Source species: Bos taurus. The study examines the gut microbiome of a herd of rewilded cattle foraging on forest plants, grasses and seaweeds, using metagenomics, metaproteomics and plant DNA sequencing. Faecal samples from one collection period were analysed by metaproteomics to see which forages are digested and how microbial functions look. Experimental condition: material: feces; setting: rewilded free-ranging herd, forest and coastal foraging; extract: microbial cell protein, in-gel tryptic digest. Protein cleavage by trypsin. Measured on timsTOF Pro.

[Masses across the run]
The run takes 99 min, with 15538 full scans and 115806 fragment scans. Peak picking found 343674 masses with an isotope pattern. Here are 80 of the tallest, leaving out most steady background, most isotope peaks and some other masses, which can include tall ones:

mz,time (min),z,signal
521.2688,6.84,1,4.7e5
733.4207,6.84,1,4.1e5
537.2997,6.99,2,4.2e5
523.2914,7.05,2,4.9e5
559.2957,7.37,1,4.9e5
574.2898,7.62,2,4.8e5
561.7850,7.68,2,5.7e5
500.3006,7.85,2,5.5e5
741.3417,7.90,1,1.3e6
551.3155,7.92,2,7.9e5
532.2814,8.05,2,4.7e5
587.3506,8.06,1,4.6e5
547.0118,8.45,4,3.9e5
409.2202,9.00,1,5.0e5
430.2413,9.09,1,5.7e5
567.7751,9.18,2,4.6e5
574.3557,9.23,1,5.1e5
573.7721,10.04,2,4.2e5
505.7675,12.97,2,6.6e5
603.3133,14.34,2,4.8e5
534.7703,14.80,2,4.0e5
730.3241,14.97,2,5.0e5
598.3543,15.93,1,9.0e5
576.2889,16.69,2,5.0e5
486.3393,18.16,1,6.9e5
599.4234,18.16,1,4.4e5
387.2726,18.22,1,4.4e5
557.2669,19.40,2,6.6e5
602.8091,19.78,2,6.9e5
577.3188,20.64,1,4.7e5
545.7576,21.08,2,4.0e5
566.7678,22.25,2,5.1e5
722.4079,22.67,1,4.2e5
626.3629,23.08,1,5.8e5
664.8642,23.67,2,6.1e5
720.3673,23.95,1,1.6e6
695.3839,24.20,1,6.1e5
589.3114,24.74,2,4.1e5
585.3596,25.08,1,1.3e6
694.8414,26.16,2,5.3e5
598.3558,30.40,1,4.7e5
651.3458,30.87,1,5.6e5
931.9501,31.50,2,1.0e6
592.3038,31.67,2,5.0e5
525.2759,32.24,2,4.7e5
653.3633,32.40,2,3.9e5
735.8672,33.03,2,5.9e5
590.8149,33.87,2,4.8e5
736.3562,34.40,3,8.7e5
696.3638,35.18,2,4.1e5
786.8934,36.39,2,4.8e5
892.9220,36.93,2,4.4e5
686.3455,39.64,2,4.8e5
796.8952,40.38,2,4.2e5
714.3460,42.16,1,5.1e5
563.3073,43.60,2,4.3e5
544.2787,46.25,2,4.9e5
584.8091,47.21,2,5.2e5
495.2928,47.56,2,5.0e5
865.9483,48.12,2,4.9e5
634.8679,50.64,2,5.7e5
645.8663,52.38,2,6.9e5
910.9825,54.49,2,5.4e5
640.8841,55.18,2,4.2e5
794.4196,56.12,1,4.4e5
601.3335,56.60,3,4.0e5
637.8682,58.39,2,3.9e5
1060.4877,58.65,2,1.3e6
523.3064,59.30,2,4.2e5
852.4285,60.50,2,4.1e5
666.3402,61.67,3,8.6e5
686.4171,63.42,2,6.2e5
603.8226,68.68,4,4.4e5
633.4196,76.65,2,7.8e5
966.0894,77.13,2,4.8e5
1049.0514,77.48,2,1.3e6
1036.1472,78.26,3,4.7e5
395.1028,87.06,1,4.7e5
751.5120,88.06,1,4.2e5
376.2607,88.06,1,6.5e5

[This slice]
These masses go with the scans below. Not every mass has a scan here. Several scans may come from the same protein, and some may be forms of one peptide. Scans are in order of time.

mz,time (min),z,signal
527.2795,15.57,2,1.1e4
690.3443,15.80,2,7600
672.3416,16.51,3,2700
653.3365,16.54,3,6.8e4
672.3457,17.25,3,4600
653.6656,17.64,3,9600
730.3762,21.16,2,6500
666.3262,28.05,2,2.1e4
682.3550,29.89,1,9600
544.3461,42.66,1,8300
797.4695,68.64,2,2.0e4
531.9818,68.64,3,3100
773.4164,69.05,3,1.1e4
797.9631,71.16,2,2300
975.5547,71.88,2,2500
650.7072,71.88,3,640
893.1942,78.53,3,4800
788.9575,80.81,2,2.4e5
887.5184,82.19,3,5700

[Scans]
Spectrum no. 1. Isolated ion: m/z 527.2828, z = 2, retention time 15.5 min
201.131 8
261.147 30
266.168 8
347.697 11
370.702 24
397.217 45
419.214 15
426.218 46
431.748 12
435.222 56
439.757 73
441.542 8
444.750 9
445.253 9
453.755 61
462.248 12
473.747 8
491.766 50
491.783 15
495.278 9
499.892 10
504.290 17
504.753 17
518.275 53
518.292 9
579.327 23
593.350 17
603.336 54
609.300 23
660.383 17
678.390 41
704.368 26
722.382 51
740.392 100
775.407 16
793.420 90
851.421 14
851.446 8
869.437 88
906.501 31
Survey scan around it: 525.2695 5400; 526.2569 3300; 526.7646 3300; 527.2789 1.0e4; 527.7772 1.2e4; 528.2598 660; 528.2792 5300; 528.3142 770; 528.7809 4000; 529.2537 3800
Peak annotations:
261.147 y2 +LE
603.336 y5 +KVD
740.392 y6 +H
370.702 y6++
869.437 y7 +E
435.222 y7++
491.766 y8++ +L
579.327 b5
678.390 b6 +V
793.420 b7 +D
397.217 b7++
906.501 b8 +L
453.755 b8++
722.382 y6-H2O
851.421 y7-H2O
426.218 y7-H2O++
660.383 b6-H2O
775.407 b7-H2O
444.750 b8-H2O++
518.275 parent-H2O++
445.253 b8-H2O++ iso1
Ranked matches:
* ALEHKVDLE	almost certain, 99%

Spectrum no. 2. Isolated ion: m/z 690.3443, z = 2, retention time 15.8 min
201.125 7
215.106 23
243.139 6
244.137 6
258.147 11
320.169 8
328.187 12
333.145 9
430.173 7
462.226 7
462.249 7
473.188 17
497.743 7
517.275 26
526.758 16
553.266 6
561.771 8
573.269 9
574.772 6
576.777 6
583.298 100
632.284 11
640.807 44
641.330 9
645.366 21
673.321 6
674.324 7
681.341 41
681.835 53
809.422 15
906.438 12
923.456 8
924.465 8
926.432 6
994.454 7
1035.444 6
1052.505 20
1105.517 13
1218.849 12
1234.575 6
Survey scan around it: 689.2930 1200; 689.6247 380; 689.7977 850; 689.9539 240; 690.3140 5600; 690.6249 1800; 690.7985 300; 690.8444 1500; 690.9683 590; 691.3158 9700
Peak annotations:
517.275 y4
645.366 y5 +K
923.456 y7 +DY
462.226 y7++
1052.505 y8 +E
526.758 y8++
583.298 y9++ +L
640.807 y10++ +D
215.106 b2 +VD
328.187 b3 +L
1105.517 b9
553.266 b9++
258.147 y2-NH3
906.438 y7-NH3
574.772 y9-NH3++
632.284 y10-NH3++
681.341 parent-H2O++
681.835 parent-NH3++
473.188 DLED internal
924.465 y7 iso1
Ranked matches:
* VDLEDYKNQQK	almost certain, 99%

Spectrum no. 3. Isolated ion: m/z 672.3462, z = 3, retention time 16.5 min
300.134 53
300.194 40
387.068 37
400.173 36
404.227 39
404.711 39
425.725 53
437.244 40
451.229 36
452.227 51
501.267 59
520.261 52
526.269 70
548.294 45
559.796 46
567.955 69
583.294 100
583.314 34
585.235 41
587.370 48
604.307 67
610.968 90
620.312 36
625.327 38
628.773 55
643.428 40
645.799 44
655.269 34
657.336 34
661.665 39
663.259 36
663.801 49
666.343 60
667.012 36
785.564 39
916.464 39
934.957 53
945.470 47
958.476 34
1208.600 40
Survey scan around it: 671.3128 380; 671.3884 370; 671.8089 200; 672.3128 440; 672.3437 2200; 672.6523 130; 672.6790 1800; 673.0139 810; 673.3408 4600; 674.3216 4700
Peak annotations: none
Ranked matches: unassigned

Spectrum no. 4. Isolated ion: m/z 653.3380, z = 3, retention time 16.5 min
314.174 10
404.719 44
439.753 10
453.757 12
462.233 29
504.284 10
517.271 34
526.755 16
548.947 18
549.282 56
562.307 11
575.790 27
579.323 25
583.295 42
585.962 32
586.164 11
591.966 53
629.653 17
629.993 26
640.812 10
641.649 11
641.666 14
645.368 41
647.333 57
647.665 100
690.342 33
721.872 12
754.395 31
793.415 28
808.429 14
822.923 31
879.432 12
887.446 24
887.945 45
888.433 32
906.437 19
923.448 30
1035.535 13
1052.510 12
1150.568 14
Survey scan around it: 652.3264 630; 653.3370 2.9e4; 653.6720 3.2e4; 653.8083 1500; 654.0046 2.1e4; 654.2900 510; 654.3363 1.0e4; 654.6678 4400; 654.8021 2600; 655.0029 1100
Relative to scan 2, the neutral mass is about 578.32 Da heavier. The peaks in common include scan 2's y4, y5, y7, y7++, y8, y8++, y9++ and y10++. Moved by the same mass: that scan's b2 to 793.415 (b7 here).
Peak annotations:
517.271 y4
645.368 y5 +K
808.429 y6 +Y
404.719 y6++
923.448 y7 +D
462.233 y7++
1052.510 y8 +E
526.755 y8++
583.295 y9++ +L
640.812 y10++ +D
690.342 y11++ +V
754.395 y12++ +K
822.923 y13++ +H
548.947 y13+++
887.446 y14++ +E
591.966 y14+++
314.174 b3 +ALE
579.323 b5 +HK
793.415 b7 +VD
453.757 b8++ +L
1035.535 b9 +E
1150.568 b10 +D
575.790 b10++
906.437 b15++
562.307 b5-NH3
647.333 parent-H2O+++
647.665 parent-NH3+++
887.945 y14++ iso1
Ranked matches:
* ALEHKVDLEDYKNQQK	almost certain, 99%

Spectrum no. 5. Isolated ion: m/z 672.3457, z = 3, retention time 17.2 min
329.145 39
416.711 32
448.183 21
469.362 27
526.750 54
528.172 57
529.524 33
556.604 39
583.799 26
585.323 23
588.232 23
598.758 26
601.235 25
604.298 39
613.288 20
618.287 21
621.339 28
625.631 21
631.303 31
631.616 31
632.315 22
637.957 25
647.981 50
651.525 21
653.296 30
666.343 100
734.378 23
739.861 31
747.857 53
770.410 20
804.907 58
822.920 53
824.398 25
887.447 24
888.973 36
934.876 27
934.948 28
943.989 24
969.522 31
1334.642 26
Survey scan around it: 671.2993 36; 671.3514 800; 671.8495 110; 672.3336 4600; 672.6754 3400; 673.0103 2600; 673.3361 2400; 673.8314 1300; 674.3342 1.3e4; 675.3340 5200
Peak annotations:
526.750 y8++
822.920 y13++
887.447 y14++ +E
943.989 y15++ +L
604.298 b10++
934.948 b15++
416.711 b7-H2O++
666.343 parent-H2O+++
Ranked matches:
* (cam)-ALEHKVDLEDYKNQQK	less likely, 35%

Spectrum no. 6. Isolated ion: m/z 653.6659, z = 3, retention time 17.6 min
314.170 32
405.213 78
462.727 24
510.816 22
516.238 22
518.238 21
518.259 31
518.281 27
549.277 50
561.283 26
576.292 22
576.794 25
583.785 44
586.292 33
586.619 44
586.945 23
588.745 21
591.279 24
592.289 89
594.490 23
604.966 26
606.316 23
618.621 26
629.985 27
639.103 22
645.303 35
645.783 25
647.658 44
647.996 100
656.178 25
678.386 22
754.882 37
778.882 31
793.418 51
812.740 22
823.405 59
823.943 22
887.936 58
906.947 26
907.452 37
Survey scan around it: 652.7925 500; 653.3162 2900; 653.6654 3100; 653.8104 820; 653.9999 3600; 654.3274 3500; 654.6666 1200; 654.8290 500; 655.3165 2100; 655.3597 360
Relative to scan 4, the neutral mass is about 0.98 Da heavier. Recurring here: that scan's b3 and b7. Moved by the same mass, divided by the ion's charge: that scan's b15++ to 906.947, y4 to 518.259, y6++ to 405.213, y7++ to 462.727, y9++ to 583.785.
Peak annotations:
518.259 y4
405.213 y6++ +YK
462.727 y7++ +D
583.785 y9++ +LE
754.882 y12++ +KVD
823.405 y13++ +H
549.277 y13+++
887.936 y14++ +E
592.289 y14+++
629.985 y15+++ +L
314.170 b3 +ALE
678.386 b6 +HKV
793.418 b7 +D
518.281 b9++ +LE
778.882 b13++
906.947 b15++ +QQ
518.238 y8-H2O++
647.658 parent-H2O+++
647.996 parent-NH3+++
907.452 b15++ iso1
Ranked matches:
* ALEHKVDLEDYKN(deam)QQK	about even, 55%
* ALEHKVDLEDYKNQQ(deam)K	less likely, 25%
* ALEHKVDLEDYKNQ(deam)QK	less likely, 15%
The fragments leave the site open.

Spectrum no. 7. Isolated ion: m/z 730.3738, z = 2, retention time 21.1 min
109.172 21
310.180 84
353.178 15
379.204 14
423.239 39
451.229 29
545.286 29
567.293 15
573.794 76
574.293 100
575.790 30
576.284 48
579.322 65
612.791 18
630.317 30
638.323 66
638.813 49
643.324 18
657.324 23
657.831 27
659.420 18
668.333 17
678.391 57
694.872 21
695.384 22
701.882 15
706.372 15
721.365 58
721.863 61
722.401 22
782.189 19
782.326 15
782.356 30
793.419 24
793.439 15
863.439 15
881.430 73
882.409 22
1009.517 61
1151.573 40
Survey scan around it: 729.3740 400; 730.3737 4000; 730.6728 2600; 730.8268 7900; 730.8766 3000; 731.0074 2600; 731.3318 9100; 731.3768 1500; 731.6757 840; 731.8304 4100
Compared with scan 1, this peptide measures about 406.18 Da heavier. Shared peaks include that scan's b5, b6 and b7. Shifted by that mass, divided by the ion's charge: that scan's y5 to 1009.517 (y8 here), y6++ to 573.794 (y9++ here), y7++ to 638.323 (y10++ here).
Peak annotations:
310.180 y2 +YK
782.356 y6
881.430 y7 +V
1009.517 y8 +K
573.794 y9++ +H
638.323 y10++ +E
451.229 b4
579.322 b5 +K
678.391 b6 +V
793.419 b7 +D
575.790 b10++ +LED
657.324 b11++ +Y
721.365 parent-H2O++
721.863 parent-NH3++
574.293 y9++ iso1
657.831 b11++ iso1
Ranked matches:
* ALEHKVDLEDYK	almost certain, 99%

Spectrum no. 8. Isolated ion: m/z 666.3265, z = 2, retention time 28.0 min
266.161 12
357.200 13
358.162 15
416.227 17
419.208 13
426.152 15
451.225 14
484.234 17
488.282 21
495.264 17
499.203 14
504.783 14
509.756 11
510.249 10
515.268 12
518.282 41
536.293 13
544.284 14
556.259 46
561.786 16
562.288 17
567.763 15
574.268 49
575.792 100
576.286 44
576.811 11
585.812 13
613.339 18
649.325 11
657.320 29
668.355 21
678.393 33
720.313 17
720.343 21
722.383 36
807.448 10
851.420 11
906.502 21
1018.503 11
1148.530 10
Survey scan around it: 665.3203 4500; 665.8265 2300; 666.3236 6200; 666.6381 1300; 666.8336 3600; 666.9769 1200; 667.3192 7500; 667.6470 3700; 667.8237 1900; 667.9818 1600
Compared with scan 7, this peptide measures about 128.09 Da lighter. The peaks in common include scan 7's b4, b6 and b10++. Shifted by that mass, divided by the ion's charge: scan 7's y10++ to 574.268 (y9++ here).
Peak annotations:
426.152 y3 +EDY
1018.503 y8
574.268 y9++ +E
451.225 b4
678.393 b6 +KV
906.502 b8 +DL
518.282 b9++ +E
575.792 b10++ +D
562.288 b5-NH3
509.756 b9-NH3++
657.320 parent-H2O++
266.161 HK internal
358.162 DLE internal
Ranked matches:
* ALEHKVDLEDY	almost certain, 99%

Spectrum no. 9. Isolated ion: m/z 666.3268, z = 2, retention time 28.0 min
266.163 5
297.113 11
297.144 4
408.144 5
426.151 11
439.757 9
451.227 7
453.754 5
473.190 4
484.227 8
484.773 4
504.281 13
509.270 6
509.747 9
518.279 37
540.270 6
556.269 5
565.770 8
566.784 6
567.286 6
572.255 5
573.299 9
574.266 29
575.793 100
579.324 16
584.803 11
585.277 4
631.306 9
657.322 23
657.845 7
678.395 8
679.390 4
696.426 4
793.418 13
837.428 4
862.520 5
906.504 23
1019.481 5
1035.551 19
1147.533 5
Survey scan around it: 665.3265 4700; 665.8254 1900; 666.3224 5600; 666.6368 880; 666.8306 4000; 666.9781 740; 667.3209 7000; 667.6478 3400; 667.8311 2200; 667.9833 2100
The same precursor as scan 8 and at about the same time. Recurring here: that scan's b4, b6, b8, b9++, b10++, y3 and y9++.
Peak annotations:
297.113 y2 +DY
426.151 y3 +E
509.747 y8++
1147.533 y9 +E
574.266 y9++
451.227 b4
579.324 b5 +K
678.395 b6 +V
793.418 b7 +D
906.504 b8 +L
453.754 b8++
1035.551 b9 +E
518.279 b9++
575.793 b10++ +D
408.144 y3-H2O
509.270 b9-H2O++
566.784 b10-H2O++
567.286 b10-NH3++
657.322 parent-H2O++
266.163 HK internal
473.190 DLED internal
Ranked matches:
* ALEHKVDLEDY	almost certain, 99%

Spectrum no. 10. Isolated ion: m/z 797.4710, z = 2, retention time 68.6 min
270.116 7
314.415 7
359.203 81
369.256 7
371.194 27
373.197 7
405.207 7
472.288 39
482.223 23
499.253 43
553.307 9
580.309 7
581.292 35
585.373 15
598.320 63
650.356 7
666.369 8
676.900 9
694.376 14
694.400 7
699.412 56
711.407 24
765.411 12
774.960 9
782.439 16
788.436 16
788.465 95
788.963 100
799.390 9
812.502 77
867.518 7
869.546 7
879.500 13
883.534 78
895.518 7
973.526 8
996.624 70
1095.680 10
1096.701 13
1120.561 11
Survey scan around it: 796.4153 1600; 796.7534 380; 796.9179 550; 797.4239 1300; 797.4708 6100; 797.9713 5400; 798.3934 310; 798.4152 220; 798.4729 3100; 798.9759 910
Peak annotations:
359.203 y3 +PSR
472.288 y4 +L
585.373 y5 +L
699.412 y6 +N
812.502 y7 +I
883.534 y8 +A
996.624 y9 +I
1095.680 y10 +V
676.900 y12++ +EQ
371.194 b3 +QLE
499.253 b4 +Q
598.320 b5 +V
711.407 b6 +I
782.439 b7 +A
895.518 b8 +I
482.223 b4-NH3
580.309 b5-H2O
581.292 b5-NH3
694.376 b6-NH3
765.411 b7-NH3
788.465 parent-H2O++
788.963 parent-NH3++
Ranked matches:
* QLEQVIAINLLPSR	almost certain, 99%

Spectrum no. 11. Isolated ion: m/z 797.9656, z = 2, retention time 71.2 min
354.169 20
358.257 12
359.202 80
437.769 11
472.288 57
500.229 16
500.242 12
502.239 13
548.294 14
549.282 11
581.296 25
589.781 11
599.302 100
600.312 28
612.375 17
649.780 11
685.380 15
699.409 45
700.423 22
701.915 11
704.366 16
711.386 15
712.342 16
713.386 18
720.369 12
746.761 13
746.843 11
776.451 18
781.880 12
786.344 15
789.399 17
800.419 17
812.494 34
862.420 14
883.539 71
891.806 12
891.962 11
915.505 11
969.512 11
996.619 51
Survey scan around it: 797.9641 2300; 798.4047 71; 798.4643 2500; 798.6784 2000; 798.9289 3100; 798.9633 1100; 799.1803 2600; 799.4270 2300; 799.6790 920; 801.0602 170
Relative to scan 10, the neutral mass is about 0.99 Da heavier. The peaks in common include that scan's y3, y4, y6, y7, y8 and y9. Moved by the same mass: that scan's b4 to 500.229, b5 to 599.302.
Peak annotations:
359.202 y3 +PSR
472.288 y4 +L
699.409 y6 +NL
812.494 y7 +I
883.539 y8 +A
996.619 y9 +I
612.375 y11++ +QV
500.229 b4
599.302 b5 +V
354.169 b3-H2O
581.296 b5-H2O
Ranked matches:
* Q(deam)LEQVIAINLLPSR	highly likely, 90%
* QLEQ(deam)VIAINLLPSR	less likely, 10%
The fragments leave the site open.

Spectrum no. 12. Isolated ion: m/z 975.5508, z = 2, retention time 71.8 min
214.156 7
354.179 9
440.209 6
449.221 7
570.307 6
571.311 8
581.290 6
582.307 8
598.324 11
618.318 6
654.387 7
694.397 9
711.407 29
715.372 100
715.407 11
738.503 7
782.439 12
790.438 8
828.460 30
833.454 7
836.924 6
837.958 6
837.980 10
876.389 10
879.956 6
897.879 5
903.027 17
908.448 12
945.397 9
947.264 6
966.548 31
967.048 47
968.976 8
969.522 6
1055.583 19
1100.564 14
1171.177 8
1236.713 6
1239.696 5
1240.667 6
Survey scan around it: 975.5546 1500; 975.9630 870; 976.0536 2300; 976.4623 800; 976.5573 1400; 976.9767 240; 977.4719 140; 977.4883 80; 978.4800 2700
Compared with scan 10, the neutral mass is about 356.16 Da heavier. Shared peaks include scan 10's b5, b6 and b7. Moved by the same mass: scan 10's y3 to 715.372 (y6 here), y4 to 828.460 (y7 here), y6 to 1055.583 (y9 here), y8 to 1239.696 (y11 here).
Peak annotations:
618.318 y5
715.372 y6 +P
828.460 y7 +L
1055.583 y9 +NL
1239.696 y11 +AI
598.324 b5
711.407 b6 +I
782.439 b7 +A
903.027 y16-NH3++
581.290 b5-NH3
214.156 a2
966.548 parent-H2O++
967.048 parent-NH3++
Ranked matches:
* QLEQVIAINLLPSRDIQ	highly likely, 90%

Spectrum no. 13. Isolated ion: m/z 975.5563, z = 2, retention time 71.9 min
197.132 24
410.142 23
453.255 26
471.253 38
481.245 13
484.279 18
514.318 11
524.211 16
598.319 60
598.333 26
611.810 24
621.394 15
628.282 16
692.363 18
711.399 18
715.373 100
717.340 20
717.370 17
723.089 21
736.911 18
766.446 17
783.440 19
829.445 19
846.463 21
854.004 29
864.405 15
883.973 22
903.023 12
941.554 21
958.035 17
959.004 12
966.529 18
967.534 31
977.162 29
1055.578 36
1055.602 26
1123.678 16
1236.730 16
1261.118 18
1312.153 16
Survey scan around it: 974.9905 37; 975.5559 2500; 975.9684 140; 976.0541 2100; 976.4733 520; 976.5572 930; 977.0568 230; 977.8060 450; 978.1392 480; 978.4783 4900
The same precursor as scan 12 and at about the same time. Recurring here: that scan's b5, b6, y6 and y9.
Peak annotations:
715.373 y6
941.554 y8 +LL
1055.578 y9 +N
598.319 b5
711.399 b6 +I
846.463 y15-NH3++
903.023 y16-NH3++
481.245 b4-H2O
Ranked matches:
* QLEQVIAINLLPSRDIQ	about even, 55%

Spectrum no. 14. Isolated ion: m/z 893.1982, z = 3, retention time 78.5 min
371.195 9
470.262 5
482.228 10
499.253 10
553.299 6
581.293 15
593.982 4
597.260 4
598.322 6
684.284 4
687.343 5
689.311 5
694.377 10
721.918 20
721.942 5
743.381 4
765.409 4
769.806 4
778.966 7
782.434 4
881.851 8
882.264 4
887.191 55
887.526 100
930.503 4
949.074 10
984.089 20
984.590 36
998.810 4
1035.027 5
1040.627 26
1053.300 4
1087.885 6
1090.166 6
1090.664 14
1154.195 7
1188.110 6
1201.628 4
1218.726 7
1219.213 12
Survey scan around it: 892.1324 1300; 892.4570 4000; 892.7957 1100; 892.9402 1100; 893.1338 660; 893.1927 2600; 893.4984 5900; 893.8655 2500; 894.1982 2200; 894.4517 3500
Compared with scan 10, this peptide measures about 1083.65 Da heavier. Recurring here: scan 10's b3, b4, b5 and b7. Shifted by that mass, divided by the ion's charge: scan 10's y12++ to 1218.726 (y21++ here).
Peak annotations:
721.918 y12++
984.089 y17++
1040.627 y18++ +I
1090.166 y19++ +V
1154.195 y20++ +Q
1218.726 y21++ +E
371.195 b3 +QLE
499.253 b4 +Q
598.322 b5 +V
782.434 b7 +IA
482.228 b4-NH3
581.293 b5-NH3
694.377 b6-NH3
765.409 b7-NH3
887.191 parent-H2O+++
887.526 parent-NH3+++
470.262 LEQV internal
984.590 y17++ iso1
1090.664 y19++ iso1
Ranked matches:
* QLEQVIAINLLPSRDIQYLPLIK	highly likely, 90%

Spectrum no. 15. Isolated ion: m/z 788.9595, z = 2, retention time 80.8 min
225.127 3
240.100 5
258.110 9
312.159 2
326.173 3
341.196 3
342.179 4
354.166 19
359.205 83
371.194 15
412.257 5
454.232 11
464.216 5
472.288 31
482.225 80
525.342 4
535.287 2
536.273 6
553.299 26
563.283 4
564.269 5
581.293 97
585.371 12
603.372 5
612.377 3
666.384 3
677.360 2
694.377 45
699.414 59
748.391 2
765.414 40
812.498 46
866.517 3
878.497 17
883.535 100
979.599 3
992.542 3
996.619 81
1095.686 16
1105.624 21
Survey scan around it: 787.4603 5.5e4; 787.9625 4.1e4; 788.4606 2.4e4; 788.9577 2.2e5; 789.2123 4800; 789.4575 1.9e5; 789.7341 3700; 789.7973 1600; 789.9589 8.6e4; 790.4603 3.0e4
Relative to scan 10, this peptide measures about 17.02 Da lighter. Recurring here: that scan's y3, y4, y5, y6, y7, y8, y9 and y10. Shifted by that mass: scan 10's b3 to 354.166, b4 to 482.225, b5 to 581.293, b6 to 694.377, b7 to 765.414.
Peak annotations:
359.205 y3 +PSR
472.288 y4 +L
585.371 y5 +L
699.414 y6 +N
812.498 y7 +I
883.535 y8 +A
996.619 y9 +I
1095.686 y10 +V
612.377 y11++ +Q
354.166 b3 +(pyro)-QLE
482.225 b4 +Q
581.293 b5 +V
694.377 b6 +I
765.414 b7 +A
878.497 b8 +I
992.542 b9 +N
1105.624 b10 +L
341.196 y3-H2O
342.179 y3-NH3
866.517 y8-NH3
979.599 y9-NH3
603.372 y11-H2O++
464.216 b4-H2O
563.283 b5-H2O
564.269 b5-NH3
748.391 b7-NH3
326.173 a3
454.232 a4
553.299 a5
666.384 a6
258.110 EQ internal
371.194 LEQ internal
412.257 QVIA internal
Ranked matches:
* (pyro)-QLEQVIAINLLPSR	almost certain, 99%

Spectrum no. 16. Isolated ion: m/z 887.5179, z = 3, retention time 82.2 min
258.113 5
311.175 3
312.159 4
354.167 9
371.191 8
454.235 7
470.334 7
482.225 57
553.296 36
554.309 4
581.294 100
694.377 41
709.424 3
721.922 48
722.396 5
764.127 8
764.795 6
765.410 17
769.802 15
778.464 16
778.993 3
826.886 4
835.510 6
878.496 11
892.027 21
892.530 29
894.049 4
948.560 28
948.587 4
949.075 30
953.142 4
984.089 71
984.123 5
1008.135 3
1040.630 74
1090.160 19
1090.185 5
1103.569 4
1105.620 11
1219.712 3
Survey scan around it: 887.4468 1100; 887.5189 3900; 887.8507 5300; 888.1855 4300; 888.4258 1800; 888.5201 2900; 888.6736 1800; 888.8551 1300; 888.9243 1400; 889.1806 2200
Relative to scan 14, this peptide measures about 17.04 Da lighter. The peaks in common include scan 14's y12++, y17++, y18++ and y19++. Moved by the same mass: scan 14's b4 to 482.225, b5 to 581.294, b7 to 765.410.
Peak annotations:
470.334 y4
721.922 y12++
778.464 y13++ +L
892.027 y15++ +NL
948.560 y16++ +I
984.089 y17++ +A
1040.630 y18++ +I
1090.160 y19++ +V
769.802 y20+++ +Q
354.167 b3 +(pyro)-QLE
482.225 b4 +Q
581.294 b5 +V
694.377 b6 +I
765.410 b7 +A
878.496 b8 +I
1105.620 b10 +NL
553.296 a5
371.191 LEQ internal
892.530 y15++ iso1
Ranked matches:
* (pyro)-QLEQVIAINLLPSRDIQYLPLIK	highly likely, 90%

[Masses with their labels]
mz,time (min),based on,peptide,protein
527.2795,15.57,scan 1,ALEHKVDLE,FGA
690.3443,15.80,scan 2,VDLEDYKNQQK,FGA
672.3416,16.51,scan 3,unknown,-
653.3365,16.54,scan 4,ALEHKVDLEDYKNQQK,FGA
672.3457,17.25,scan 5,(cam)-ALEHKVDLEDYKNQQK (only a guess),"FGA, if the peptide is right"
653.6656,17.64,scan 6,ALEHKVDLEDYKN(deam)QQK (site uncertain),FGA
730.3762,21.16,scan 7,ALEHKVDLEDYK,FGA
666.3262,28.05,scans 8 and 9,ALEHKVDLEDY,FGA
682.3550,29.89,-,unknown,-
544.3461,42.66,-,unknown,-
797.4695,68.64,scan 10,QLEQVIAINLLPSR,FGA
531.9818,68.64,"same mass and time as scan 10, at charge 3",QLEQVIAINLLPSR,FGA
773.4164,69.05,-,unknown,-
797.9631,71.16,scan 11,Q(deam)LEQVIAINLLPSR (site uncertain),FGA
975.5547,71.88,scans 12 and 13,QLEQVIAINLLPSRDIQ,FGA
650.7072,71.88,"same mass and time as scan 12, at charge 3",QLEQVIAINLLPSRDIQ,FGA
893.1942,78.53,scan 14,QLEQVIAINLLPSRDIQYLPLIK,FGA
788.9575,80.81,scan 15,(pyro)-QLEQVIAINLLPSR,FGA
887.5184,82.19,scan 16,(pyro)-QLEQVIAINLLPSRDIQYLPLIK,FGA

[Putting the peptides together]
- Scans 1, 2, 4, 6, 7, 8, 9, 10, 11, 12, 14, 15 and 16: 8 peptides of Fibrinogen alpha chain (FGA, P02672). These scans cover residues 190-228 of its 615 residues. Scans 5 and 13 may belong here too.